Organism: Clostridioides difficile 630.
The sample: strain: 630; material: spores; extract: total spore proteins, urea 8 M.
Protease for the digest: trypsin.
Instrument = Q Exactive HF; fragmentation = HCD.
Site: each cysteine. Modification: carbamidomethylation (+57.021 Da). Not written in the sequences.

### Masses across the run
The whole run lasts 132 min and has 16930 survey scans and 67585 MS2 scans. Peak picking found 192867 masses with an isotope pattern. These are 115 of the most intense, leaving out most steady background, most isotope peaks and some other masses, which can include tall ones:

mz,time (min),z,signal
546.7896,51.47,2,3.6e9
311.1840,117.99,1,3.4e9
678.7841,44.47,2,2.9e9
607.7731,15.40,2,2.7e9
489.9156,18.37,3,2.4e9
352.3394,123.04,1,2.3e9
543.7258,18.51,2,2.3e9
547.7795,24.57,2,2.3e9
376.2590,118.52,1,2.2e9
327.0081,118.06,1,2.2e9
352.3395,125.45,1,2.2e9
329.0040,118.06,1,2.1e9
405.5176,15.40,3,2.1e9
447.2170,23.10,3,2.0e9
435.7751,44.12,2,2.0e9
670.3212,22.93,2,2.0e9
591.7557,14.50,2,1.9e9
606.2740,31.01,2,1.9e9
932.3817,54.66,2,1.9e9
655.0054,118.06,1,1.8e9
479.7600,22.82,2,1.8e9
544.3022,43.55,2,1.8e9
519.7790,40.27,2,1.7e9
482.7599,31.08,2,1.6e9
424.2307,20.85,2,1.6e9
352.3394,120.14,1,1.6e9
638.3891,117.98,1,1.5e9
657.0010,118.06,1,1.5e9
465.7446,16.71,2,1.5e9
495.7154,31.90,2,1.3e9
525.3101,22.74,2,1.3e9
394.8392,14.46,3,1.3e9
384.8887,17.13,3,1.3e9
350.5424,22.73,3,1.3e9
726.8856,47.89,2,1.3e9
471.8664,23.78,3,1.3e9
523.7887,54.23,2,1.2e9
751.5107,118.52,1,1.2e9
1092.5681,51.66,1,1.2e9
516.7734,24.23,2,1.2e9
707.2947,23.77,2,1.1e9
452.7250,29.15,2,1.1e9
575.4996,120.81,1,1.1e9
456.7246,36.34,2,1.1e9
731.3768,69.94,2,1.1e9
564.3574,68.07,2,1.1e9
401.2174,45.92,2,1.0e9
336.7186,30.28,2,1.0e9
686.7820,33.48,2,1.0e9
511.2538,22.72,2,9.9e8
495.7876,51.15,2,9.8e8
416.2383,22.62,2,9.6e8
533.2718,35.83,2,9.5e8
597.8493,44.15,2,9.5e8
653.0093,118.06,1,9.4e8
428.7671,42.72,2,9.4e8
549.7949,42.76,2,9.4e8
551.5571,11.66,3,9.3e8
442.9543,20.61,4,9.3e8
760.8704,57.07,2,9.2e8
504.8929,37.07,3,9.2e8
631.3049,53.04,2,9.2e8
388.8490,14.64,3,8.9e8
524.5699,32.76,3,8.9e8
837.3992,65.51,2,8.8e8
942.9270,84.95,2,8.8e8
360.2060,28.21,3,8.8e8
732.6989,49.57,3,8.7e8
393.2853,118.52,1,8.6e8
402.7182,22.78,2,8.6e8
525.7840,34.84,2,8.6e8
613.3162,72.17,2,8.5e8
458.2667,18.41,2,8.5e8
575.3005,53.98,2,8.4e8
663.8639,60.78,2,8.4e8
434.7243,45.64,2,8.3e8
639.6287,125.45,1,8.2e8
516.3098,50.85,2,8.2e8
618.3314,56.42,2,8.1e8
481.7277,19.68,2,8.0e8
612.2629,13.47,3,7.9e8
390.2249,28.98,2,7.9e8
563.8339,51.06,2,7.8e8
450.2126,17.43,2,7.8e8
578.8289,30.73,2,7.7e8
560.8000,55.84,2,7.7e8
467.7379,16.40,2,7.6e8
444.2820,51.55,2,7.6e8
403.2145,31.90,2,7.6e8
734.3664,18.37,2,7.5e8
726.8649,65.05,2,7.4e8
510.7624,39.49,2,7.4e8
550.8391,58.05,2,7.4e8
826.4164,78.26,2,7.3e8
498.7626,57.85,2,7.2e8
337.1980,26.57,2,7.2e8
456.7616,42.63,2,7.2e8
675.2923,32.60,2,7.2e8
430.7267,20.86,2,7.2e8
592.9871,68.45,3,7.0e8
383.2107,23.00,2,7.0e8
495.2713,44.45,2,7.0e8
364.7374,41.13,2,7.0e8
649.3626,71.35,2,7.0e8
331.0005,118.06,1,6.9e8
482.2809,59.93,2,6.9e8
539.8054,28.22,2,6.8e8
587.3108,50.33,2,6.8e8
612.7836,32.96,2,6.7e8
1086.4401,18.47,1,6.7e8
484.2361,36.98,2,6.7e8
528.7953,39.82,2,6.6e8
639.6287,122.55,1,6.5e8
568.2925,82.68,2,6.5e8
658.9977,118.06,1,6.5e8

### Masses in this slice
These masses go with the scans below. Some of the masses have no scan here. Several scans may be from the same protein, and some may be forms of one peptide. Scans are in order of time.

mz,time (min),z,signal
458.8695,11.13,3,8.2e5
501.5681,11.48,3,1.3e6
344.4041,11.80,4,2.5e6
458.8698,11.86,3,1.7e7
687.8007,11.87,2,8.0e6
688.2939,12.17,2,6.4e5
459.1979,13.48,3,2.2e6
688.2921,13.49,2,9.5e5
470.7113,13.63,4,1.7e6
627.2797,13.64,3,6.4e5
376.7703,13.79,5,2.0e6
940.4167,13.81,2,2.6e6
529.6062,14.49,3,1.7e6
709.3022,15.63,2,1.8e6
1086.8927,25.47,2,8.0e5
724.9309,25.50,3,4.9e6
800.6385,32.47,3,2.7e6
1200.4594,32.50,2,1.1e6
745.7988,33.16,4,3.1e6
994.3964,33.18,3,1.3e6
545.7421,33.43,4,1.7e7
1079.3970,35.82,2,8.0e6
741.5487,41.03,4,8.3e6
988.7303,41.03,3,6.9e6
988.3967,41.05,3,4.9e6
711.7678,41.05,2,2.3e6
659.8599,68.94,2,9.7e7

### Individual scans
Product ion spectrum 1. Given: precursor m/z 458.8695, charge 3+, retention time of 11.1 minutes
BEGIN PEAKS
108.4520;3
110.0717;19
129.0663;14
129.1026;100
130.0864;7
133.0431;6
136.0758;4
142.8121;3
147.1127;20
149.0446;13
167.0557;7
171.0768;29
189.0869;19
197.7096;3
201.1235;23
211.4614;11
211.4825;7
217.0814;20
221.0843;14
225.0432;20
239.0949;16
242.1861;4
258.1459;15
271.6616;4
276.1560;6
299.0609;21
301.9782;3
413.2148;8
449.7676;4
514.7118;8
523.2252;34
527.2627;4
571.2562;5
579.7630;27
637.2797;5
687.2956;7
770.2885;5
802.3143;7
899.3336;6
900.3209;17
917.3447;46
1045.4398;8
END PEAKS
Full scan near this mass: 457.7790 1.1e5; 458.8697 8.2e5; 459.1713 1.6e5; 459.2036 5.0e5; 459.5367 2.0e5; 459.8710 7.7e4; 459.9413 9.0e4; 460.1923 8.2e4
Interpretation: TDIKDDCNHEK
Chance of being right: 0.99
From: Peroxiredoxin (cotE, Q18BV5)
Peaks accounted for: 110.0717 (imm H) | 129.1026 (y(1)-H2O) | 130.0864 (y(1)-NH3) | 133.0431 (imm C(cam)) | 147.1127 (y(1)) | 189.0869 (a(2)) | 217.0814 (b(2)) | 242.1861 (internal-IK) | 258.1459 (y(2)-H2O) | 276.1560 (y(2)) | 413.2148 (y(3)) | 514.7118 (y(8)-NH3^2) | 523.2252 (y(8)^2) | 527.2627 (y(4)) | 571.2562 (y(9)-NH3^2) | 579.7630 (y(9)^2) | 637.2797 (y(10)^2) | 687.2956 (y(5)) | 802.3143 (y(6)) | 899.3336 (y(7)-H2O) | 900.3209 (y(7)-NH3) | 917.3447 (y(7)) | 1045.4398 (y(8))

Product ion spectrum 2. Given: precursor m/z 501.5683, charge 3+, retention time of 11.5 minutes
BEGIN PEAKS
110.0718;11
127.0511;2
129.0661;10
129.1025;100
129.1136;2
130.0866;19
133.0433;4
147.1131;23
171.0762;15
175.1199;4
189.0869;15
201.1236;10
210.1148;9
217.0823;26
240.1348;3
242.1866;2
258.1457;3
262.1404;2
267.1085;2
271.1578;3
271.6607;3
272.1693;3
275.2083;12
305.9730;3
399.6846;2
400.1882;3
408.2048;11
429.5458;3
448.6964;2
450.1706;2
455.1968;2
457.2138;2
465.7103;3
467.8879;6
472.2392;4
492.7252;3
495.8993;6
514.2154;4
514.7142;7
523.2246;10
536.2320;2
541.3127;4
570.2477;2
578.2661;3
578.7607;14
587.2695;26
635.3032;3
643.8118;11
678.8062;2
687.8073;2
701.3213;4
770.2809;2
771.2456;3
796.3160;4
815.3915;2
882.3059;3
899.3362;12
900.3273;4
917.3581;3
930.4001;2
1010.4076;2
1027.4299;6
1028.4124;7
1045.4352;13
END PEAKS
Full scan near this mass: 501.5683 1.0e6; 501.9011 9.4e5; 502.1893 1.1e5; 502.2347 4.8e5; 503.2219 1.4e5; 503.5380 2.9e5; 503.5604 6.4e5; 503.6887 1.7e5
Against scan 1, the neutral mass is about 128.10 Da heavier. The peaks in common include that scan's b(2) and y(1). Shifted by that mass, divided by the ion's charge: scan 1's y(3) to 541.3127 (y(4) here), y(5) to 815.3915 (y(6) here), y(6) to 930.4001 (y(7) here), y(7) to 1045.4352 (y(8) here), y(8)^2 to 587.2695 (y(9)^2 here).
Interpretation: TDIKDDCNHEKK
Chance of being right: 0.99
From: Peroxiredoxin (cotE, Q18BV5)
Peaks accounted for: 110.0718 (imm H) | 129.1025 (y(1)-H2O) | 130.0866 (y(1)-NH3) | 133.0433 (imm C(cam)) | 147.1131 (y(1)) | 189.0869 (a(2)) | 217.0823 (b(2)) | 240.1348 (internal-EK-H2O) | 242.1866 (internal-IK) | 258.1457 (internal-EK) | 267.1085 (internal-HE) | 271.1578 (y(4)^2) | 275.2083 (y(2)) | 399.6846 (y(6)-NH3^2) | 429.5458 (y(10)^3) | 465.7103 (y(7)^2) | 467.8879 (y(11)^3) | 472.2392 (internal-DIKD) | 495.8993 (p-NH3^3) | 514.2154 (y(8)-H2O^2) | 514.7142 (y(8)-NH3^2) | 523.2246 (y(8)^2) | 541.3127 (y(4)) | 578.2661 (y(9)-H2O^2) | 578.7607 (y(9)-NH3^2) | 587.2695 (y(9)^2) | 635.3032 (y(10)-NH3^2) | 643.8118 (y(10)^2) | 678.8062 (b(11)^2) | 701.3213 (y(11)^2) | 815.3915 (y(6)) | 930.4001 (y(7)) | 1027.4299 (y(8)-H2O) | 1028.4124 (y(8)-NH3) | 1045.4352 (y(8))

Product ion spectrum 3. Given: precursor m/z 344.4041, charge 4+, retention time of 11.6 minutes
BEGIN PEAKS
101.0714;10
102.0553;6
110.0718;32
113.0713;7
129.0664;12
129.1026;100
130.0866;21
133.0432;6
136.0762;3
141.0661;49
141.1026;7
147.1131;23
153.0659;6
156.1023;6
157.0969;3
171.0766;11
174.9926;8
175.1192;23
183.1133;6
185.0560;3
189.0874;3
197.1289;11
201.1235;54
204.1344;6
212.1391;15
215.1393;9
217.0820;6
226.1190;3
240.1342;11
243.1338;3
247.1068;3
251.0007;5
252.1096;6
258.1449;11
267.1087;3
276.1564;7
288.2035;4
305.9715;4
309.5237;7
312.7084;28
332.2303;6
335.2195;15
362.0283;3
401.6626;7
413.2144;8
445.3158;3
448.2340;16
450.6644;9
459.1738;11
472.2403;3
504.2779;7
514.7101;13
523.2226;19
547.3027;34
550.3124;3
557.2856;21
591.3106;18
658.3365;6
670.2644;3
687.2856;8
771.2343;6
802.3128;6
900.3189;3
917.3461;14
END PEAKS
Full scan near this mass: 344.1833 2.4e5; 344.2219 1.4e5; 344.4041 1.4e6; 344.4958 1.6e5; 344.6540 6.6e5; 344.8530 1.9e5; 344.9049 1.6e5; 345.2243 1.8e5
The same neutral mass as scan 1, in a different charge state. Recurring here: that scan's b(2), y(1), y(2), y(3), y(5), y(6), y(7) and y(8)^2.
Interpretation: TDIKDDCNHEK
Chance of being right: 0.99
From: Peroxiredoxin (cotE, Q18BV5)
Peaks accounted for: 102.0553 (imm E) | 110.0718 (imm H) | 129.1026 (y(1)-H2O) | 130.0866 (y(1)-NH3) | 133.0432 (imm C(cam)) | 147.1131 (y(1)) | 189.0874 (a(2)) | 217.0820 (b(2)) | 258.1449 (y(2)-H2O) | 276.1564 (y(2)) | 401.6626 (y(6)^2) | 413.2144 (y(3)) | 450.6644 (y(7)-NH3^2) | 459.1738 (y(7)^2) | 472.2403 (internal-DIKD) | 514.7101 (y(8)-NH3^2) | 523.2226 (y(8)^2) | 670.2644 (y(5)-NH3) | 687.2856 (y(5)) | 802.3128 (y(6)) | 900.3189 (y(7)-NH3) | 917.3461 (y(7))

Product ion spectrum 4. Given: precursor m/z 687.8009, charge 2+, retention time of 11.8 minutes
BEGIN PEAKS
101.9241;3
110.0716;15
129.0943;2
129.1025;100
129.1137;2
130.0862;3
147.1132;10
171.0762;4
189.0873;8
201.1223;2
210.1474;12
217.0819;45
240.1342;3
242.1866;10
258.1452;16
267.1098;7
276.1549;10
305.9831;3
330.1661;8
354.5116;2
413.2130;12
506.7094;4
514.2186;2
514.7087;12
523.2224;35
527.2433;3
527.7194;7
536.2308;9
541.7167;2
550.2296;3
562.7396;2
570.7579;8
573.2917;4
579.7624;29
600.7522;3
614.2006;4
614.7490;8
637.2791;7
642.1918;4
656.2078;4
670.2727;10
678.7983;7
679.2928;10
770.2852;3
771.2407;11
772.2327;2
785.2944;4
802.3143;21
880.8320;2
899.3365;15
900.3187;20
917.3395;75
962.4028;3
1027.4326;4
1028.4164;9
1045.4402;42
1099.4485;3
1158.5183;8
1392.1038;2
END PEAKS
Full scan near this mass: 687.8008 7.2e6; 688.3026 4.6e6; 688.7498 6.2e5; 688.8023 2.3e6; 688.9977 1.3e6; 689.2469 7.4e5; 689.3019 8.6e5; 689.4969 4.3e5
The same neutral mass as scan 3, in a different charge state and at about the same time. Recurring here: that scan's b(2), y(1), y(2), y(3), y(6), y(7) and y(8)^2.
Interpretation: TDIKDDCNHEK
Chance of being right: 0.99
From: Peroxiredoxin (cotE, Q18BV5)
Peaks accounted for: 110.0716 (imm H) | 129.1025 (y(1)-H2O) | 130.0862 (y(1)-NH3) | 147.1132 (y(1)) | 189.0873 (a(2)) | 217.0819 (b(2)) | 242.1866 (internal-IK) | 258.1452 (y(2)-H2O) | 267.1098 (internal-HE) | 276.1549 (y(2)) | 330.1661 (b(3)) | 413.2130 (y(3)) | 514.2186 (y(8)-H2O^2) | 514.7087 (y(8)-NH3^2) | 523.2224 (y(8)^2) | 541.7167 (b(9)-NH3^2) | 550.2296 (b(9)^2) | 570.7579 (y(9)-H2O^2) | 573.2917 (b(5)) | 579.7624 (y(9)^2) | 614.7490 (b(10)^2) | 637.2791 (y(10)^2) | 670.2727 (y(5)-NH3) | 678.7983 (p-H2O^2) | 679.2928 (p-NH3^2) | 785.2944 (y(6)-NH3) | 802.3143 (y(6)) | 899.3365 (y(7)-H2O) | 900.3187 (y(7)-NH3) | 917.3395 (y(7)) | 962.4028 (b(8)) | 1027.4326 (y(8)-H2O) | 1028.4164 (y(8)-NH3) | 1045.4402 (y(8)) | 1099.4485 (b(9)) | 1158.5183 (y(9))

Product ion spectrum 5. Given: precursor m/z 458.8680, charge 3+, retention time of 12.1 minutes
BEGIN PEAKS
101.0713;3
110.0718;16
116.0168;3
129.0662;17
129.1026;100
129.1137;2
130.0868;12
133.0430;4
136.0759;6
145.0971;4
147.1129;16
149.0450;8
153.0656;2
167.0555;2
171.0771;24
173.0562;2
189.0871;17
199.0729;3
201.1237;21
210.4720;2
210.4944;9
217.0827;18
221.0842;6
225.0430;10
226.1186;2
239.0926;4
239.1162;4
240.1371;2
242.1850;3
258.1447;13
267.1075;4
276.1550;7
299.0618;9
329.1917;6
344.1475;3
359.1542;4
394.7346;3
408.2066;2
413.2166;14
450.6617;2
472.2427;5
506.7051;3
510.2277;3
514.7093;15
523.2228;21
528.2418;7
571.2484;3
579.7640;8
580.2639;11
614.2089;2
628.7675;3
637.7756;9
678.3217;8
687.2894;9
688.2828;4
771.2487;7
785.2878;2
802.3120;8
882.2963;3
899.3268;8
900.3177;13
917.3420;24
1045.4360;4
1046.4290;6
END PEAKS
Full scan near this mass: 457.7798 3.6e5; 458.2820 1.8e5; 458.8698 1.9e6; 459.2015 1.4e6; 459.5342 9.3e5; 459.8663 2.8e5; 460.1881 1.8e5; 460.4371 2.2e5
Same precursor as scan 1. The peaks in common include that scan's y(2), y(3), y(5), y(6), y(7), y(8), y(8)^2 and y(9)^2.
Interpretation: TDIKDDCNHEK
Chance of being right: 0.99
From: Peroxiredoxin (cotE, Q18BV5)
Peaks accounted for: 110.0718 (imm H) | 129.1026 (y(1)-H2O) | 130.0868 (y(1)-NH3) | 133.0430 (imm C(cam)) | 147.1129 (y(1)) | 189.0871 (a(2)) | 199.0729 (b(2)-H2O) | 217.0827 (b(2)) | 239.1162 (internal-HE-CO) | 242.1850 (internal-IK) | 258.1447 (y(2)-H2O) | 267.1075 (internal-HE) | 276.1550 (y(2)) | 344.1475 (y(5)^2) | 359.1542 (internal-KDD) | 413.2166 (y(3)) | 450.6617 (y(7)-NH3^2) | 472.2427 (internal-DIKD) | 510.2277 (y(4)-NH3) | 514.7093 (y(8)-NH3^2) | 523.2228 (y(8)^2) | 571.2484 (y(9)-NH3^2) | 579.7640 (y(9)^2) | 580.2639 (y(9)^2 13C) | 628.7675 (y(10)-NH3^2) | 687.2894 (y(5)) | 785.2878 (y(6)-NH3) | 802.3120 (y(6)) | 899.3268 (y(7)-H2O) | 900.3177 (y(7)-NH3) | 917.3420 (y(7)) | 1045.4360 (y(8))

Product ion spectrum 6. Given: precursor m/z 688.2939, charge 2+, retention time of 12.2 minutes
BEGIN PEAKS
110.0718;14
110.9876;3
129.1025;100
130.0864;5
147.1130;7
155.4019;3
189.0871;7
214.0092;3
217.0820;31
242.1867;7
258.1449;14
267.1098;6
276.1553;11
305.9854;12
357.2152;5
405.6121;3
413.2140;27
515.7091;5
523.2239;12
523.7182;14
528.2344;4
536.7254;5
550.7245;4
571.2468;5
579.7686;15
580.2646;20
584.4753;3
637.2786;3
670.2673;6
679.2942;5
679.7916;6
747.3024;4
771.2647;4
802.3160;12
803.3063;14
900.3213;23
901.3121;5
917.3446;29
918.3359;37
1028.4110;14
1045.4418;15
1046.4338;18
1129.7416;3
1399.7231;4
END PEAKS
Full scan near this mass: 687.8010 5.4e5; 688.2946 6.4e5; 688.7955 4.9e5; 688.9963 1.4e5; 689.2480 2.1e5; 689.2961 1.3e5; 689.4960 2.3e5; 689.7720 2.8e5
Against scan 3, this peptide measures about 0.99 Da heavier. The peaks in common include that scan's b(2), y(1), y(2) and y(3). Moved by the same mass, divided by the ion's charge: that scan's y(6) to 803.3063, y(7) to 918.3359, y(8)^2 to 523.7182.
Interpretation: TDIKDDCN(deam)HEK
Chance of being right: 0.95
From: Peroxiredoxin (cotE, Q18BV5)
Peaks accounted for: 110.0718 (imm H) | 129.1025 (y(1)-H2O) | 130.0864 (y(1)-NH3) | 147.1130 (y(1)) | 189.0871 (a(2)) | 217.0820 (b(2)) | 242.1867 (internal-IK) | 258.1449 (y(2)-H2O) | 267.1098 (internal-HE) | 276.1553 (y(2)) | 357.2152 (internal-DIK) | 413.2140 (y(3)) | 523.7182 (y(8)^2) | 528.2344 (y(4)) | 550.7245 (b(9)^2) | 571.2468 (y(9)-H2O^2) | 580.2646 (y(9)^2) | 670.2673 (y(5)-H2O) | 679.2942 (p-H2O^2) | 679.7916 (p-NH3^2) | 803.3063 (y(6)) | 900.3213 (y(7)-H2O) | 901.3121 (y(7)-NH3) | 918.3359 (y(7)) | 1028.4110 (y(8)-H2O) | 1046.4338 (y(8))

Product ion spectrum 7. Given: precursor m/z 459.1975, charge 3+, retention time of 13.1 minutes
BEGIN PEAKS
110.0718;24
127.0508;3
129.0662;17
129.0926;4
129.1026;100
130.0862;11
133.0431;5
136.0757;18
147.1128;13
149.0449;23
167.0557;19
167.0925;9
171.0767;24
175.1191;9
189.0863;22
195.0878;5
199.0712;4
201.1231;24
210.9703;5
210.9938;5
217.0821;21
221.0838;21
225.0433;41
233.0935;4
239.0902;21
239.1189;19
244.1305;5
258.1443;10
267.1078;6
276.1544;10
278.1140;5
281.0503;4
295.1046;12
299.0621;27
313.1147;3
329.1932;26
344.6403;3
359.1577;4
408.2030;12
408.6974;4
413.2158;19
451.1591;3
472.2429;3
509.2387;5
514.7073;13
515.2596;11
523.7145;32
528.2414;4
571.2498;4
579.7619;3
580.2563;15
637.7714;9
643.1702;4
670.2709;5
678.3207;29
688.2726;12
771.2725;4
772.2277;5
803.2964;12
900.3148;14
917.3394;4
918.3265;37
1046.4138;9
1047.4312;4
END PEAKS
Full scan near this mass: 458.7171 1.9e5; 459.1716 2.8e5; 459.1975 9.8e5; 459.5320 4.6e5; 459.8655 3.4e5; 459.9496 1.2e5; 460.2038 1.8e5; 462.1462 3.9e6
The same neutral mass as scan 6, in a different charge state. Recurring here: that scan's y(2), y(3), y(4), y(6), y(7), y(8), y(8)^2 and y(9)^2.
Interpretation: TDIKDDCN(deam)HEK
Chance of being right: 0.99
From: Peroxiredoxin (cotE, Q18BV5)
Peaks accounted for: 110.0718 (imm H) | 129.1026 (y(1)-H2O) | 130.0862 (y(1)-NH3) | 133.0431 (imm C(cam)) | 147.1128 (y(1)) | 189.0863 (a(2)) | 199.0712 (b(2)-H2O) | 217.0821 (b(2)) | 258.1443 (y(2)-H2O) | 276.1544 (y(2)) | 344.6403 (y(5)^2) | 359.1577 (internal-KDD) | 413.2158 (y(3)) | 472.2429 (internal-DIKD) | 514.7073 (y(8)-H2O^2) | 523.7145 (y(8)^2) | 528.2414 (y(4)) | 571.2498 (y(9)-H2O^2) | 580.2563 (y(9)^2) | 637.7714 (y(10)^2) | 688.2726 (y(5)) | 803.2964 (y(6)) | 900.3148 (y(7)-H2O) | 918.3265 (y(7)) | 1046.4138 (y(8))

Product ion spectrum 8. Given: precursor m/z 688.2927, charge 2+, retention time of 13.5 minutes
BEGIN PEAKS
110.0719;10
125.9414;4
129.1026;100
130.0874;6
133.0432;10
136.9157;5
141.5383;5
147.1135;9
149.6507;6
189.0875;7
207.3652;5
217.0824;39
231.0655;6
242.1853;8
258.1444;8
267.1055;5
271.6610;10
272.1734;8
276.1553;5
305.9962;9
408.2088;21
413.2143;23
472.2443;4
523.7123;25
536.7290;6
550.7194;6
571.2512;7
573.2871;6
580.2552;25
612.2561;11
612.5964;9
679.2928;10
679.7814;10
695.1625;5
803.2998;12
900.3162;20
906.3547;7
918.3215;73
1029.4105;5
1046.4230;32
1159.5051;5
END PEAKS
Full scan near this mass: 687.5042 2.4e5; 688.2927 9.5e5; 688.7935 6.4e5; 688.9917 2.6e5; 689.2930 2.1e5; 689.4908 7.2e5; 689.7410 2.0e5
The same neutral mass as scan 7, in a different charge state and at about the same time. The peaks in common include scan 7's y(1), y(2), y(3), y(6), y(7), y(8), y(8)^2 and y(9)^2.
Interpretation: TDIKDDCN(deam)HEK
Chance of being right: 0.98
From: Peroxiredoxin (cotE, Q18BV5)
Peaks accounted for: 110.0719 (imm H) | 129.1026 (y(1)-H2O) | 130.0874 (y(1)-NH3) | 133.0432 (imm C(cam)) | 147.1135 (y(1)) | 189.0875 (a(2)) | 217.0824 (b(2)) | 242.1853 (internal-IK) | 258.1444 (y(2)-H2O) | 276.1553 (y(2)) | 413.2143 (y(3)) | 523.7123 (y(8)^2) | 550.7194 (b(9)^2) | 571.2512 (y(9)-H2O^2) | 573.2871 (b(5)) | 580.2552 (y(9)^2) | 679.2928 (p-H2O^2) | 679.7814 (p-NH3^2) | 803.2998 (y(6)) | 900.3162 (y(7)-H2O) | 918.3215 (y(7)) | 1046.4230 (y(8)) | 1159.5051 (y(9))

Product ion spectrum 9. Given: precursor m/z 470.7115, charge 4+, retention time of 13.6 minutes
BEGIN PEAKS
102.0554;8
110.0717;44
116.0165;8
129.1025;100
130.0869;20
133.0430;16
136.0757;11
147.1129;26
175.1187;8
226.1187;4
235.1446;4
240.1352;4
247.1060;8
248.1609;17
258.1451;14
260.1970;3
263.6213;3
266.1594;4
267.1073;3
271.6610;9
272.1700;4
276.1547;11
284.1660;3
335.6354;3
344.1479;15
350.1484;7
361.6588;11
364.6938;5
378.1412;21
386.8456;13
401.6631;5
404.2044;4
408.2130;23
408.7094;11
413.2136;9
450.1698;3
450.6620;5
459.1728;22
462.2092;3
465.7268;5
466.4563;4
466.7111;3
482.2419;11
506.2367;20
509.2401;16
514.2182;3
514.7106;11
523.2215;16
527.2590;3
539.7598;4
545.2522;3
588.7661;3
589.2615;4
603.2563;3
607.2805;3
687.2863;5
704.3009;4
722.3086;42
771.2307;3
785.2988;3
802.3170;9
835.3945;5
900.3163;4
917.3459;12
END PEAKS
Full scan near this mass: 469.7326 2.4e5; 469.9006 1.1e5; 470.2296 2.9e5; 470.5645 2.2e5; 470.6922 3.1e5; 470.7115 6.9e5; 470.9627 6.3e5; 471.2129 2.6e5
Compared with scan 3, this peptide measures about 505.23 Da heavier. Shared peaks include scan 3's y(2), y(3), y(5), y(6), y(6)^2, y(7), y(7)^2 and y(8)^2. Shifted by that mass: scan 3's b(2) to 722.3086 (b(6) here).
Interpretation: (pyro)-QEHKTDIKDDCNHEK
Chance of being right: 0.99
From: Peroxiredoxin (cotE, Q18BV5)
Peaks accounted for: 102.0554 (imm E) | 110.0717 (imm H) | 129.1025 (y(1)-H2O) | 130.0869 (y(1)-NH3) | 133.0430 (imm C(cam)) | 147.1129 (y(1)) | 258.1451 (y(2)-H2O) | 266.1594 (internal-HK) | 267.1073 (internal-EH) | 276.1547 (y(2)) | 335.6354 (y(5)-NH3^2) | 344.1479 (y(5)^2) | 350.1484 (a(3)) | 361.6588 (b(6)^2) | 378.1412 (b(3)) | 386.8456 (y(9)^3) | 401.6631 (y(6)^2) | 413.2136 (y(3)) | 450.1698 (y(7)-H2O^2) | 450.6620 (y(7)-NH3^2) | 459.1728 (y(7)^2) | 466.4563 (p-NH3^4) | 466.7111 (p-NH3^4 13C) | 482.2419 (b(8)^2) | 506.2367 (b(4)) | 509.2401 (y(4)-H2O) | 514.2182 (y(8)-H2O^2) | 514.7106 (y(8)-NH3^2) | 523.2215 (y(8)^2) | 527.2590 (y(4)) | 539.7598 (b(9)^2) | 588.7661 (b(10)-NH3^2) | 607.2805 (b(5)) | 687.2863 (y(5)) | 704.3009 (b(6)-H2O) | 722.3086 (b(6)) | 785.2988 (y(6)-NH3) | 802.3170 (y(6)) | 835.3945 (b(7)) | 900.3163 (y(7)-NH3) | 917.3459 (y(7))

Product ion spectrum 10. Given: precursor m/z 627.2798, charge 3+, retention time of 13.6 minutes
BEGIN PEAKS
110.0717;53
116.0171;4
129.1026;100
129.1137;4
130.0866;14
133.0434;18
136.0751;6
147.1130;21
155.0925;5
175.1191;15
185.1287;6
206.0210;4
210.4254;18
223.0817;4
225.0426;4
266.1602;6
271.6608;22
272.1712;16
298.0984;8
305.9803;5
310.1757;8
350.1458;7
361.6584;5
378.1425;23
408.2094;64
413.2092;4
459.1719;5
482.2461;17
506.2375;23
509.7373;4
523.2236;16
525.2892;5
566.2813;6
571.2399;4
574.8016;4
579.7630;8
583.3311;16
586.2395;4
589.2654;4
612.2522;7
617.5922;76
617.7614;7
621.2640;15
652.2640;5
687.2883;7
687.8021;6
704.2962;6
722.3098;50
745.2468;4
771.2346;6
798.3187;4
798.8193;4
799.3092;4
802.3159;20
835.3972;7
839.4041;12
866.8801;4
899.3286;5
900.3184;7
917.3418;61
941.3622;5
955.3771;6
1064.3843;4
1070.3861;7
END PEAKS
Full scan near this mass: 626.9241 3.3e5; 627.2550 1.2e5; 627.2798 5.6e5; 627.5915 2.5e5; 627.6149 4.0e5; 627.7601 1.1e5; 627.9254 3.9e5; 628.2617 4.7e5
The same neutral mass as scan 9, at another charge and at about the same time. The peaks in common include that scan's b(8)^2, y(1), y(3), y(5), y(6), y(7), y(7)^2 and y(8)^2.
Interpretation: (pyro)-QEHKTDIKDDCNHEK
Chance of being right: 0.99
From: Peroxiredoxin (cotE, Q18BV5)
Peaks accounted for: 110.0717 (imm H) | 129.1026 (y(1)-H2O) | 130.0866 (y(1)-NH3) | 133.0434 (imm C(cam)) | 147.1130 (y(1)) | 266.1602 (internal-HK) | 350.1458 (a(3)) | 361.6584 (b(6)^2) | 378.1425 (b(3)) | 413.2092 (y(3)) | 459.1719 (y(7)^2) | 482.2461 (b(8)^2) | 506.2375 (b(4)) | 523.2236 (y(8)^2) | 579.7630 (y(9)^2) | 589.2654 (b(5)-H2O) | 687.2883 (y(5)) | 687.8021 (y(11)^2) | 704.2962 (b(6)-H2O) | 722.3098 (b(6)) | 802.3159 (y(6)) | 835.3972 (b(7)) | 899.3286 (y(7)-H2O) | 900.3184 (y(7)-NH3) | 917.3418 (y(7))

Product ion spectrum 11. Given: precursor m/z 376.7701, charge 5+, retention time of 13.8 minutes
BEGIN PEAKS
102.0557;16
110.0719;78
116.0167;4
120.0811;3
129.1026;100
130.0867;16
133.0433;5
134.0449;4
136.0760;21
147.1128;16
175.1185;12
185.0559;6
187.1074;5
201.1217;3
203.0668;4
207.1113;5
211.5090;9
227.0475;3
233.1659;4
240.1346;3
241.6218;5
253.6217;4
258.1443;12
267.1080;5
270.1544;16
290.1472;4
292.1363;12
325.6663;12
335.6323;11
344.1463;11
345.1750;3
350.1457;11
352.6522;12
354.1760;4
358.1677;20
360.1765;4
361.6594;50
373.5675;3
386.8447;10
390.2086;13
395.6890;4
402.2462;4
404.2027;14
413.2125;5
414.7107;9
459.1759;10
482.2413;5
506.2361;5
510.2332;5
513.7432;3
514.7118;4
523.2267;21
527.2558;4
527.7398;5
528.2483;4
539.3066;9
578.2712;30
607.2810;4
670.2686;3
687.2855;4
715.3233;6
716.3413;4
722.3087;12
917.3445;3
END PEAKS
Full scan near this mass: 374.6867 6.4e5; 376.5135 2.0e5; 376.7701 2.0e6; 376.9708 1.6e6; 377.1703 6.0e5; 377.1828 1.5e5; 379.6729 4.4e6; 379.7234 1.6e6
Same neutral mass as scan 9, at another charge and at about the same time. The peaks in common include that scan's y(3), y(4), y(5), y(5)^2, y(7), y(7)^2, y(8)^2 and y(9)^3.
Interpretation: (pyro)-QEHKTDIKDDCNHEK
Chance of being right: 0.99
From: Peroxiredoxin (cotE, Q18BV5)
Peaks accounted for: 102.0557 (imm E) | 110.0719 (imm H) | 129.1026 (y(1)-H2O) | 130.0867 (y(1)-NH3) | 133.0433 (imm C(cam)) | 147.1128 (y(1)) | 207.1113 (y(3)^2) | 253.6217 (b(4)^2) | 258.1443 (y(2)-H2O) | 267.1080 (internal-EH) | 335.6323 (y(5)-NH3^2) | 344.1463 (y(5)^2) | 345.1750 (internal-KTD) | 350.1457 (a(3)) | 352.6522 (b(6)-H2O^2) | 360.1765 (b(9)^3) | 361.6594 (b(6)^2) | 386.8447 (y(9)^3) | 413.2125 (y(3)) | 459.1759 (y(7)^2) | 482.2413 (b(8)^2) | 506.2361 (b(4)) | 510.2332 (y(4)-NH3) | 514.7118 (y(8)-NH3^2) | 523.2267 (y(8)^2) | 527.2558 (y(4)) | 607.2810 (b(5)) | 670.2686 (y(5)-NH3) | 687.2855 (y(5)) | 722.3087 (b(6)) | 917.3445 (y(7))

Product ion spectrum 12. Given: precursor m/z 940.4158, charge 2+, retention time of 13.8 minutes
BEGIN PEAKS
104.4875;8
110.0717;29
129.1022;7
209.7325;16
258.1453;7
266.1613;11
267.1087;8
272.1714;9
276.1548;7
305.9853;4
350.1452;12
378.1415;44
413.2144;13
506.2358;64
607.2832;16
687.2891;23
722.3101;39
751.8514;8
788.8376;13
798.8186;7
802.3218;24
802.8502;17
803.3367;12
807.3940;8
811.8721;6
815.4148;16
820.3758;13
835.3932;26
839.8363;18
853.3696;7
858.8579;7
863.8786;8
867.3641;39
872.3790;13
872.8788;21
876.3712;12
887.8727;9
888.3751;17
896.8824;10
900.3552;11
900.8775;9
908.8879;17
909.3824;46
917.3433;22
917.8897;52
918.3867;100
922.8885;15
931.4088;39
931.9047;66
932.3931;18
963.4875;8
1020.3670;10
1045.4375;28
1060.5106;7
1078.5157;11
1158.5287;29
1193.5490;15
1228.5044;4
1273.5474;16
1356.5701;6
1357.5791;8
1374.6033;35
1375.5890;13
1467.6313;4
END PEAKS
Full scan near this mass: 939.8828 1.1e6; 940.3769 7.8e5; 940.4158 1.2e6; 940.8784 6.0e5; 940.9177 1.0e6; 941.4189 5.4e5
Same neutral mass as scan 9, in a different charge state and at about the same time. Recurring here: that scan's b(5), b(6), b(7), y(2), y(3), y(5), y(6) and y(7).
Interpretation: (pyro)-QEHKTDIKDDCNHEK
Chance of being right: 0.99
From: Peroxiredoxin (cotE, Q18BV5)
Peaks accounted for: 110.0717 (imm H) | 129.1022 (y(1)-H2O) | 258.1453 (y(2)-H2O) | 266.1613 (internal-HK) | 267.1087 (internal-EH) | 276.1548 (y(2)) | 350.1452 (a(3)) | 378.1415 (b(3)) | 413.2144 (y(3)) | 506.2358 (b(4)) | 607.2832 (b(5)) | 687.2891 (y(5)) | 722.3101 (b(6)) | 751.8514 (y(12)^2) | 802.3218 (y(6)) | 802.8502 (b(13)^2) | 811.8721 (y(13)-NH3^2) | 820.3758 (y(13)^2) | 835.3932 (b(7)) | 858.8579 (b(14)-NH3^2) | 867.3641 (b(14)^2) | 917.3433 (y(7)) | 931.4088 (p-H2O^2) | 931.9047 (p-NH3^2) | 963.4875 (b(8)) | 1045.4375 (y(8)) | 1060.5106 (b(9)-H2O) | 1078.5157 (b(9)) | 1158.5287 (y(9)) | 1193.5490 (b(10)) | 1273.5474 (y(10)) | 1356.5701 (y(11)-H2O) | 1357.5791 (y(11)-NH3) | 1374.6033 (y(11)) | 1467.6313 (b(12))

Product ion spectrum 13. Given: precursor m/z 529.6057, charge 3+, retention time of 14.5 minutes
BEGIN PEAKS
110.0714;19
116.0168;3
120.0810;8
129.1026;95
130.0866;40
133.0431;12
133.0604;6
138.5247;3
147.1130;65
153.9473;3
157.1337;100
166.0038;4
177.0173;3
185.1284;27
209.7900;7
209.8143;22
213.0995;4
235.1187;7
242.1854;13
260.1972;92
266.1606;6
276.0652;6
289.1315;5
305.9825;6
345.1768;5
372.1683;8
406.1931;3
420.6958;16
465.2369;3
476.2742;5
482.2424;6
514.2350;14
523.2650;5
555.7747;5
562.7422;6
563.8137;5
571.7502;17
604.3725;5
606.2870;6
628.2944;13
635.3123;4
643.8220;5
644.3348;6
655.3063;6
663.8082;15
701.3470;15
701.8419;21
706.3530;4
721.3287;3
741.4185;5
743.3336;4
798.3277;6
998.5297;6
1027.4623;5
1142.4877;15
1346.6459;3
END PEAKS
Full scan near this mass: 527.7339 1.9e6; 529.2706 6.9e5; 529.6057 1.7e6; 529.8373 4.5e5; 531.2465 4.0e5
Interpretation: ALDCKQEHKTDIK with an M+1 precursor
Chance of being right: 0.99
From: Peroxiredoxin (cotE, Q18BV5)
Peaks accounted for: 110.0714 (imm H) | 129.1026 (y(1)-H2O) | 130.0866 (y(1)-NH3) | 133.0431 (imm C(cam)) | 147.1130 (y(1)) | 157.1337 (a(2)) | 185.1284 (b(2)) | 242.1854 (y(2)-H2O) | 260.1972 (y(2)) | 266.1606 (internal-HK) | 276.0652 (internal-DC) | 289.1315 (internal-CK) | 345.1768 (internal-KTD) | 476.2742 (y(4)) | 523.2650 (p-H2O^3) | 555.7747 (b(9)^2) | 563.8137 (y(9)^2) | 604.3725 (y(5)) | 606.2870 (b(10)^2) | 635.3123 (y(10)-NH3^2) | 643.8220 (y(10)^2) | 655.3063 (b(11)-NH3^2) | 663.8082 (b(11)^2) | 701.3470 (y(11)^2) | 741.4185 (y(6)) | 998.5297 (y(8))

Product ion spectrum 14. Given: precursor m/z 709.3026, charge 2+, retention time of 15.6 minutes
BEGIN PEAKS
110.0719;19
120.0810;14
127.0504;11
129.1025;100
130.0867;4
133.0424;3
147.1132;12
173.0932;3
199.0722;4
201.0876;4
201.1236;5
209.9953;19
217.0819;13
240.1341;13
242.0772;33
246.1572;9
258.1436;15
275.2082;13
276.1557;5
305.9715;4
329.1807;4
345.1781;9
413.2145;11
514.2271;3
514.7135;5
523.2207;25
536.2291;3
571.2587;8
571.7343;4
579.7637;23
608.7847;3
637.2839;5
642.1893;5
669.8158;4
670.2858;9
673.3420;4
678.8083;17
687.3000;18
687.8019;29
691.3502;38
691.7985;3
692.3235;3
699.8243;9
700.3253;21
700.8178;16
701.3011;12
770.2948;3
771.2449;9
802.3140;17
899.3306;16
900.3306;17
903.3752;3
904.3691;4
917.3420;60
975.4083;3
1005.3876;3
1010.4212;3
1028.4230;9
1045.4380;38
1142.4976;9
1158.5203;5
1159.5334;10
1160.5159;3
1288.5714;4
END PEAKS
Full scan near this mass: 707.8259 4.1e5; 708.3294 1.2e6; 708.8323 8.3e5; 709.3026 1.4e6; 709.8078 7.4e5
Relative to scan 3, the neutral mass is about 43.00 Da heavier. Shared peaks include that scan's y(1), y(2), y(3), y(6), y(7) and y(8)^2.
Interpretation: (carb)-TDIKDDCNHEK
Chance of being right: 0.90
From: Peroxiredoxin (cotE, Q18BV5)
Peaks accounted for: 110.0719 (imm H) | 129.1025 (y(1)-H2O) | 130.0867 (y(1)-NH3) | 133.0424 (imm C(cam)) | 147.1132 (y(1)) | 242.0772 (b(2)-H2O) | 258.1436 (y(2)-H2O) | 276.1557 (y(2)) | 345.1781 (a(3)) | 413.2145 (y(3)) | 514.7135 (y(8)-NH3^2) | 523.2207 (y(8)^2) | 571.7343 (b(9)^2) | 579.7637 (y(9)^2) | 637.2839 (y(10)^2) | 802.3140 (y(6)) | 899.3306 (y(7)-H2O) | 900.3306 (y(7)-H2O 13C) | 917.3420 (y(7)) | 1005.3876 (b(8)) | 1045.4380 (y(8)) | 1158.5203 (y(9))

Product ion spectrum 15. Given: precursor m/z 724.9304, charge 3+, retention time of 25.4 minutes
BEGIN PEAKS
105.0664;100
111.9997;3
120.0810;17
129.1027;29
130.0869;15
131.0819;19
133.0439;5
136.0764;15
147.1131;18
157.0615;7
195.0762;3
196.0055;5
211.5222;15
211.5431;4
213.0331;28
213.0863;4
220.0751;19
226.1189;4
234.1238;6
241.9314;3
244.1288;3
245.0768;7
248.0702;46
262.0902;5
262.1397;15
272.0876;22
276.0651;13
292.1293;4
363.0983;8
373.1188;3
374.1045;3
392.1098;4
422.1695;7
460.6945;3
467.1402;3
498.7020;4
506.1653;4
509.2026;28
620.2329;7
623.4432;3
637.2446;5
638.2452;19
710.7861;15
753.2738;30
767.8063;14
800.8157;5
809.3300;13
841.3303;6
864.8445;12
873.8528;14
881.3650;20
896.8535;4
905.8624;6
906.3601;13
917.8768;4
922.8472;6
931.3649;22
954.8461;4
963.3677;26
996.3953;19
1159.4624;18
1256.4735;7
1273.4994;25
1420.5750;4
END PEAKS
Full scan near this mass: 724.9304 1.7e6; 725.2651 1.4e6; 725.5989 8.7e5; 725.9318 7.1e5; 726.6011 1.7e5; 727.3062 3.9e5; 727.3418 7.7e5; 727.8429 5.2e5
Interpretation: SCDEM(ox)NFNYDKDESCDK
Chance of being right: 0.99
From: Peroxiredoxin (cotE, Q18BV5)
Peaks accounted for: 120.0810 (imm F) | 129.1027 (y(1)-H2O) | 130.0869 (y(1)-NH3) | 133.0439 (imm C(cam)) | 136.0764 (imm Y) | 147.1131 (y(1)) | 220.0751 (a(2)) | 244.1288 (y(2)-H2O) | 245.0768 (internal-DE) | 248.0702 (b(2)) | 262.1397 (y(2)) | 276.0651 (internal-CD) | 363.0983 (b(3)) | 374.1045 (internal-DEM(ox)-H2O) | 392.1098 (internal-DEM(ox)) | 422.1695 (y(3)) | 498.7020 (y(8)^2) | 509.2026 (y(4)) | 620.2329 (y(5)-H2O) | 637.2446 (y(10)^2) | 638.2452 (y(5)) | 710.7861 (y(11)^2) | 753.2738 (y(6)) | 767.8063 (y(12)^2) | 809.3300 (y(13)-CH4SO^2) | 841.3303 (y(13)^2) | 873.8528 (y(14)-CH4SO^2) | 881.3650 (y(7)) | 896.8535 (y(14)-H2O^2) | 905.8624 (y(14)^2) | 931.3649 (y(15)-CH4SO^2) | 954.8461 (y(15)-NH3^2) | 963.3677 (y(15)^2) | 996.3953 (y(8)) | 1159.4624 (y(9)) | 1256.4735 (y(10)-NH3) | 1273.4994 (y(10)) | 1420.5750 (y(11))

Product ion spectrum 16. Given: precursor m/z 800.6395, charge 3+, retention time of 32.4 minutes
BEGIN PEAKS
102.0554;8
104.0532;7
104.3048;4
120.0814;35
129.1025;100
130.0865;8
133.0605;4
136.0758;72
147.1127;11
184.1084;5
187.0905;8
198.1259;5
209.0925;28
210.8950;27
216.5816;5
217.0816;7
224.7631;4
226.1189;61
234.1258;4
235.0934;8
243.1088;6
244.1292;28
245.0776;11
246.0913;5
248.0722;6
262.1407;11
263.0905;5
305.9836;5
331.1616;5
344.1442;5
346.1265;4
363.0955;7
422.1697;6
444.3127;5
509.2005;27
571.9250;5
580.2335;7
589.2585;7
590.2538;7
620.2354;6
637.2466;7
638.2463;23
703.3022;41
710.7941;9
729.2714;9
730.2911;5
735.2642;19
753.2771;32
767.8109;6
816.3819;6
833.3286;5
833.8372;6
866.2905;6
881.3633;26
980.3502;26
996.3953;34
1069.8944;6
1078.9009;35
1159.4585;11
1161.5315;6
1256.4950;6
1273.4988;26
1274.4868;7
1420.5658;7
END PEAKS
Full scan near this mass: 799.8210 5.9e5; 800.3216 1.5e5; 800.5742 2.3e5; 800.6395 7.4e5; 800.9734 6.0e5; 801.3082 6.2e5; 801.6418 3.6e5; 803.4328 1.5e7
Relative to scan 15, the neutral mass is about 227.13 Da heavier. Shared peaks include scan 15's y(7), y(8), y(9), y(10), y(10)^2, y(11), y(11)^2 and y(12)^2.
Interpretation: DKSCDEMNFNYDKDESCDK
Chance of being right: 0.99
From: Peroxiredoxin (cotE, Q18BV5)
Peaks accounted for: 102.0554 (imm E) | 104.0532 (imm M) | 120.0814 (imm F) | 129.1025 (y(1)-H2O) | 130.0865 (y(1)-NH3) | 136.0758 (imm Y) | 147.1127 (y(1)) | 217.0816 (internal-ES) | 226.1189 (b(2)-H2O) | 244.1292 (b(2)) | 245.0776 (internal-DE) | 246.0913 (internal-MN) | 248.0722 (internal-SC) | 262.1407 (y(2)) | 331.1616 (b(3)) | 363.0955 (internal-SCD) | 422.1697 (y(3)) | 509.2005 (y(4)) | 580.2335 (y(9)^2) | 620.2354 (y(5)-H2O) | 637.2466 (y(10)^2) | 638.2463 (y(5)) | 710.7941 (y(11)^2) | 735.2642 (b(6)) | 753.2771 (y(6)) | 767.8109 (y(12)^2) | 833.3286 (y(13)^2) | 833.8372 (y(13)^2 13C) | 866.2905 (b(7)) | 881.3633 (y(7)) | 980.3502 (b(8)) | 996.3953 (y(8)) | 1069.8944 (b(17)^2) | 1078.9009 (y(17)^2) | 1159.4585 (y(9)) | 1256.4950 (y(10)-NH3) | 1273.4988 (y(10)) | 1420.5658 (y(11))

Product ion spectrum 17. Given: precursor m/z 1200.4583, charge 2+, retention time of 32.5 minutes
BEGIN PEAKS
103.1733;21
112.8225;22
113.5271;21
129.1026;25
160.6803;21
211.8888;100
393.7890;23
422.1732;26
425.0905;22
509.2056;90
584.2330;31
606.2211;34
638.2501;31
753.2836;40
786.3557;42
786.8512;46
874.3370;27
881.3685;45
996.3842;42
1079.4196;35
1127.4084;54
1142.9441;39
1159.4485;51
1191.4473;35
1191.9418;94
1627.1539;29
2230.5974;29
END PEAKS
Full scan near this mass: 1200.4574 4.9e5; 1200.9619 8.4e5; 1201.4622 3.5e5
The same neutral mass as scan 16, at another charge and at about the same time. The peaks in common include that scan's y(3), y(4), y(5), y(6), y(7), y(8) and y(9).
Interpretation: DKSCDEMNFNYDKDESCDK
Chance of being right: 0.99
From: Peroxiredoxin (cotE, Q18BV5)
Peaks accounted for: 129.1026 (y(1)-H2O) | 422.1732 (y(3)) | 509.2056 (y(4)) | 606.2211 (b(5)) | 638.2501 (y(5)) | 753.2836 (y(6)) | 881.3685 (y(7)) | 996.3842 (y(8)) | 1127.4084 (b(9)) | 1142.9441 (y(18)^2) | 1159.4485 (y(9)) | 1191.4473 (p-H2O^2) | 1191.9418 (p-NH3^2)

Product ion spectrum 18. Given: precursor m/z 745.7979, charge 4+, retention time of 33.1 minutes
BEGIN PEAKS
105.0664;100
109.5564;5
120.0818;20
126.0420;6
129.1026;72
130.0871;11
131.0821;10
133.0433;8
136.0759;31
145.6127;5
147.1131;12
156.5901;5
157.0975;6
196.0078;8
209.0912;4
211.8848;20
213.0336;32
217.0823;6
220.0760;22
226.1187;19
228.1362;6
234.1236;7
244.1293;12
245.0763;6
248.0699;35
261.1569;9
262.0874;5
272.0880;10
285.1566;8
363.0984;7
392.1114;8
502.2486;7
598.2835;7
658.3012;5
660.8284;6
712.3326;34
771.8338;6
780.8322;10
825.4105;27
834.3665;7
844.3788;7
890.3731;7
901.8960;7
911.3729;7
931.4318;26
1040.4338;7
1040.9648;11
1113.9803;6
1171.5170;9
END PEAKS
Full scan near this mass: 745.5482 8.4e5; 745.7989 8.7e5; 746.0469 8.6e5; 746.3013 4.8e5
Interpretation: SCDEM(ox)NFNYDKDESCDKINSSYNK with an M+1 precursor
Chance of being right: 0.90
Alternatives: SCDEM(ox)N(deam)FNYDKDESCDKINSSYNK (0.05)
Either deamidation, or the instrument picked a heavier isotope.
From: Peroxiredoxin (cotE, Q18BV5)
Fragments explained for the leading candidate: 120.0818 (imm F) | 129.1026 (y(1)-H2O) | 130.0871 (y(1)-NH3) | 131.0821 (y(2)^2) | 133.0433 (imm C(cam)) | 136.0759 (imm Y) | 147.1131 (y(1)) | 220.0760 (a(2)) | 244.1293 (y(2)-NH3) | 248.0699 (b(2)) | 261.1569 (y(2)) | 363.0984 (b(3)) | 392.1114 (internal-DEM(ox)) | 598.2835 (y(5)) | 658.3012 (y(11)^2) | 712.3326 (y(6)) | 771.8338 (y(13)-NH3^2) | 825.4105 (y(7)) | 844.3788 (y(14)^2) | 901.8960 (y(15)^2) | 911.3729 (y(22)^3) | 1040.4338 (y(17)^2) | 1113.9803 (y(18)^2)

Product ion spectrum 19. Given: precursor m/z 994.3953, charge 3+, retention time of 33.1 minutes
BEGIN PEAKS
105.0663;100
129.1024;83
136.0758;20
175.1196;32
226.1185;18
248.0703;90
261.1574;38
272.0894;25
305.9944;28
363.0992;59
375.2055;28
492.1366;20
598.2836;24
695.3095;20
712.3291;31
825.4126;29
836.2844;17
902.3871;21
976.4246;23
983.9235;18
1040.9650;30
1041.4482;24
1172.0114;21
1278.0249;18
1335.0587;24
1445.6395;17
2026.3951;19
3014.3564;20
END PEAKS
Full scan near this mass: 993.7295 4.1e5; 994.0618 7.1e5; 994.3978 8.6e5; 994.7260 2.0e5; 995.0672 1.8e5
Interpretation: SCDEM(ox)NFNYDKDESCDKINSSYNK with an M+2 precursor
Chance of being right: 0.80
Alternatives: SCDEM(ox)NFN(deam)YDKDESCDKINSSYNK with an M+1 precursor (0.05)
Either deamidation, or the instrument picked a heavier isotope.
From: Peroxiredoxin (cotE, Q18BV5)
Fragments explained for the leading candidate: 129.1024 (y(1)-H2O) | 136.0758 (imm Y) | 248.0703 (b(2)) | 261.1574 (y(2)) | 363.0992 (b(3)) | 492.1366 (b(4)) | 598.2836 (y(5)) | 695.3095 (y(6)-NH3) | 712.3291 (y(6)) | 825.4126 (y(7))

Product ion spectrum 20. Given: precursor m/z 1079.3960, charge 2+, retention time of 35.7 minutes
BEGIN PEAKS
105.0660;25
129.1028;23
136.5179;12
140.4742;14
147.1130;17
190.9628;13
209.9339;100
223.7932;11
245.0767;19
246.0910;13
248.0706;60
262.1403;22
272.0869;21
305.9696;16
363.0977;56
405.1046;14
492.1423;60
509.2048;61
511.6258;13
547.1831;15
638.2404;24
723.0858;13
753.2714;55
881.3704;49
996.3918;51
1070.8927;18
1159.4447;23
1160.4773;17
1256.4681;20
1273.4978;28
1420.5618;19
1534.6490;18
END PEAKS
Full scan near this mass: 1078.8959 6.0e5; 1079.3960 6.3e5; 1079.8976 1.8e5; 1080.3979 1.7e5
Interpretation: SCDEMNFNYDKDESCDK with an M+1 precursor
Chance of being right: 0.98
From: Peroxiredoxin (cotE, Q18BV5)
Peaks accounted for: 129.1028 (y(1)-H2O) | 147.1130 (y(1)) | 245.0767 (internal-DE) | 246.0910 (internal-MN) | 248.0706 (b(2)) | 262.1403 (y(2)) | 363.0977 (b(3)) | 405.1046 (internal-CDE) | 492.1423 (b(4)) | 509.2048 (y(4)) | 638.2404 (y(5)) | 753.2714 (y(6)) | 881.3704 (y(7)) | 996.3918 (y(8)) | 1159.4447 (y(9)) | 1256.4681 (y(10)-NH3) | 1273.4978 (y(10)) | 1420.5618 (y(11))

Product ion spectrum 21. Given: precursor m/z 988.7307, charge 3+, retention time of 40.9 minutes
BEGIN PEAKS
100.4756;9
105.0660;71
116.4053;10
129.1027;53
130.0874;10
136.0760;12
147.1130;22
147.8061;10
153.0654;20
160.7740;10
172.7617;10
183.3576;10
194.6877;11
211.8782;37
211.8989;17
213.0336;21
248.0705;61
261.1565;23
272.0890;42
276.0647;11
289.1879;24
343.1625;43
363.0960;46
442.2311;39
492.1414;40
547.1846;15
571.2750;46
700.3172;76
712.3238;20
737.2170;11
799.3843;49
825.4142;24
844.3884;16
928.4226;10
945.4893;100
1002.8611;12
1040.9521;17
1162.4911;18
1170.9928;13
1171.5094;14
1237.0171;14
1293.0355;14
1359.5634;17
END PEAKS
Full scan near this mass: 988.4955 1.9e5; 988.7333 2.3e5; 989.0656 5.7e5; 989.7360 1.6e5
Against scan 15, the neutral mass is about 791.40 Da heavier. Shared peaks include that scan's b(2), b(3) and y(1). Shifted by that mass, divided by the ion's charge: scan 15's y(13)^2 to 1237.0171 (y(20)^2 here).
Interpretation: SCDEMNFN(deam)YDKDESCDKINSSYNK
Chance of being right: 0.55
Alternatives: SCDEMNFNYDKDESCDKINSSYNK with an M+1 precursor (0.30); SCDEMN(deam)FNYDKDESCDKINSSYNK (0.05)
Either deamidation, or the instrument picked a heavier isotope.
From: Peroxiredoxin (cotE, Q18BV5)
Fragments explained for the leading candidate: 129.1027 (y(1)-H2O) | 130.0874 (y(1)-NH3) | 136.0760 (imm Y) | 147.1130 (y(1)) | 248.0705 (b(2)) | 261.1565 (y(2)) | 363.0960 (b(3)) | 492.1414 (b(4)) | 712.3238 (y(6)) | 737.2170 (b(6)) | 825.4142 (y(7)) | 844.3884 (y(14)^2) | 1040.9521 (y(17)^2) | 1162.4911 (y(19)-H2O^2) | 1171.5094 (y(19)^2) | 1237.0171 (y(20)^2) | 1293.0355 (y(21)-NH3^2)

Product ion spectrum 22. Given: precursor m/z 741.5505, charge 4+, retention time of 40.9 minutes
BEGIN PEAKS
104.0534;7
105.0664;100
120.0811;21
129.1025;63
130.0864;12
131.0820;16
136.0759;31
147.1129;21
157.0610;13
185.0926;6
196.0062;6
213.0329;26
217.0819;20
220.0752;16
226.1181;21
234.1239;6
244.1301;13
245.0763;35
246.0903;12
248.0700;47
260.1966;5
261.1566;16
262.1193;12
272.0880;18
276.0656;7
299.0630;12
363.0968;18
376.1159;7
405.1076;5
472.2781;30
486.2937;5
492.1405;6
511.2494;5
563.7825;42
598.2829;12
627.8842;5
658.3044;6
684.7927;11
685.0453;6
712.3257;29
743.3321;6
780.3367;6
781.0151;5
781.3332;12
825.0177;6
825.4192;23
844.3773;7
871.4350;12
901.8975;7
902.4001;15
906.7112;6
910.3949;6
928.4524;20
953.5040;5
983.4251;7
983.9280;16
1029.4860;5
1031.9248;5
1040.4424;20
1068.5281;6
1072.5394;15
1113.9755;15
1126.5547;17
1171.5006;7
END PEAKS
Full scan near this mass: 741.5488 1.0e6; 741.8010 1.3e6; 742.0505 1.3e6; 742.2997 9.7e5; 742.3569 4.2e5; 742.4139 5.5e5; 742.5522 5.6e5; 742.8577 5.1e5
Compared with scan 15, the neutral mass is about 790.40 Da heavier. Shared peaks include that scan's b(2), b(3) and y(1).
Interpretation: SCDEMNFNYDKDESCDKINSSYNK
Chance of being right: 0.99
From: Peroxiredoxin (cotE, Q18BV5)
Peaks accounted for: 104.0534 (imm M) | 120.0811 (imm F) | 129.1025 (y(1)-H2O) | 130.0864 (y(1)-NH3) | 131.0820 (y(2)^2) | 136.0759 (imm Y) | 147.1129 (y(1)) | 220.0752 (a(2)) | 244.1301 (y(2)-NH3) | 248.0700 (b(2)) | 261.1566 (y(2)) | 363.0968 (b(3)) | 376.1159 (internal-DEM) | 405.1076 (internal-CDE) | 492.1405 (b(4)) | 511.2494 (y(4)) | 598.2829 (y(5)) | 658.3044 (y(11)^2) | 712.3257 (y(6)) | 780.3367 (y(13)^2) | 781.0151 (y(19)^3) | 825.4192 (y(7)) | 844.3773 (y(14)^2) | 901.8975 (y(15)^2) | 953.5040 (y(8)) | 983.4251 (y(16)^2) | 983.9280 (y(16)^2 13C) | 1031.9248 (y(17)-NH3^2) | 1040.4424 (y(17)^2) | 1068.5281 (y(9)) | 1113.9755 (y(18)^2)
Probable co-eluting peptide: ELDPTGPCQPIEK (2+, m/z 742.36): 486.2937 (y(4)) | 871.4350 (y(7)) | 928.4524 (y(8)) | 1126.5547 (y(10))

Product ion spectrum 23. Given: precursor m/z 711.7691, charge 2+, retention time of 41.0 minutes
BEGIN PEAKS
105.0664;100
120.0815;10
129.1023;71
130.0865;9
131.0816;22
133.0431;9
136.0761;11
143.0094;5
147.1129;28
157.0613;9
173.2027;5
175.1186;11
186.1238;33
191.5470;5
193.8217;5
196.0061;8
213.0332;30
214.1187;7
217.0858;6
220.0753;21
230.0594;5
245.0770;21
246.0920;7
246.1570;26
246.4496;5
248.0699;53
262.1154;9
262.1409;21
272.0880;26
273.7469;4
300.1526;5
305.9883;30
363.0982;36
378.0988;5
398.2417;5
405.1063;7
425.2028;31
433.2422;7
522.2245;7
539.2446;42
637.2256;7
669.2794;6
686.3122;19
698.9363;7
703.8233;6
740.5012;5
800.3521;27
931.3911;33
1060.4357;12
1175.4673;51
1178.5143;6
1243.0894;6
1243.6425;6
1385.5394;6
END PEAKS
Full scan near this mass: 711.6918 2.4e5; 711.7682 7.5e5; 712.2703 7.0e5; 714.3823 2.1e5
Relative to scan 22, this peptide measures about 1540.65 Da lighter. Recurring here: that scan's b(2), b(3) and y(1).
Interpretation: SCDEMNFNYDK
Chance of being right: 0.99
From: Peroxiredoxin (cotE, Q18BV5)
Peaks accounted for: 120.0815 (imm F) | 129.1023 (y(1)-H2O) | 130.0865 (y(1)-NH3) | 133.0431 (imm C(cam)) | 136.0761 (imm Y) | 147.1129 (y(1)) | 220.0753 (a(2)) | 230.0594 (b(2)-H2O) | 245.0770 (internal-DE) | 246.0920 (internal-MN) | 248.0699 (b(2)) | 262.1409 (y(2)) | 363.0982 (b(3)) | 405.1063 (internal-CDE) | 425.2028 (y(3)) | 522.2245 (y(4)-NH3) | 539.2446 (y(4)) | 669.2794 (y(5)-NH3) | 686.3122 (y(5)) | 800.3521 (y(6)) | 931.3911 (y(7)) | 1060.4357 (y(8)) | 1175.4673 (y(9))

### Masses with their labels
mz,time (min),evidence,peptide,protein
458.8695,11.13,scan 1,TDIKDDCNHEK,cotE
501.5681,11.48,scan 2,TDIKDDCNHEKK,cotE
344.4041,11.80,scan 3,TDIKDDCNHEK,cotE
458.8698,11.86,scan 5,TDIKDDCNHEK,cotE
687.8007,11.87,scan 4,TDIKDDCNHEK,cotE
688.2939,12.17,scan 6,TDIKDDCN(deam)HEK,cotE
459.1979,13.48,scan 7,TDIKDDCN(deam)HEK,cotE
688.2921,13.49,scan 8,TDIKDDCN(deam)HEK,cotE
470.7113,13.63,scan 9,(pyro)-QEHKTDIKDDCNHEK,cotE
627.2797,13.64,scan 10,(pyro)-QEHKTDIKDDCNHEK,cotE
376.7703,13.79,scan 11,(pyro)-QEHKTDIKDDCNHEK,cotE
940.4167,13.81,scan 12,(pyro)-QEHKTDIKDDCNHEK,cotE
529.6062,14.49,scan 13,ALDCKQEHKTDIK with an M+1 precursor,cotE
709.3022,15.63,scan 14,(carb)-TDIKDDCNHEK,cotE
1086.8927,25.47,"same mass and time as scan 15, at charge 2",SCDEM(ox)NFNYDKDESCDK,cotE
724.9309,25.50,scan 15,SCDEM(ox)NFNYDKDESCDK,cotE
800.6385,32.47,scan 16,DKSCDEMNFNYDKDESCDK,cotE
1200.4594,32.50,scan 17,DKSCDEMNFNYDKDESCDK,cotE
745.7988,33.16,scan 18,SCDEM(ox)NFNYDKDESCDKINSSYNK with an M+1 precursor,cotE
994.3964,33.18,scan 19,SCDEM(ox)NFNYDKDESCDKINSSYNK with an M+2 precursor (uncertain),cotE
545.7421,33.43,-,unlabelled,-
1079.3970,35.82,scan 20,SCDEMNFNYDKDESCDK with an M+1 precursor,cotE
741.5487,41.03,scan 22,SCDEMNFNYDKDESCDKINSSYNK,cotE
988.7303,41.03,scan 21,SCDEMNFN(deam)YDKDESCDKINSSYNK (uncertain),cotE
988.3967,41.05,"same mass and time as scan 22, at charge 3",SCDEMNFNYDKDESCDKINSSYNK,cotE
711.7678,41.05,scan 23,SCDEMNFNYDK,cotE
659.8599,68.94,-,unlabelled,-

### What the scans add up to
- Scans 1, 2, 3, 4, 5, 6, 7, 8, 9, 10, 11, 12, 13, 14, 15, 16, 17, 18, 19, 20, 21, 22 and 23: 8 peptides of Peroxiredoxin (cotE, Q18BV5). These scans cover residues 257-277 and 295-320 of its 712 residues.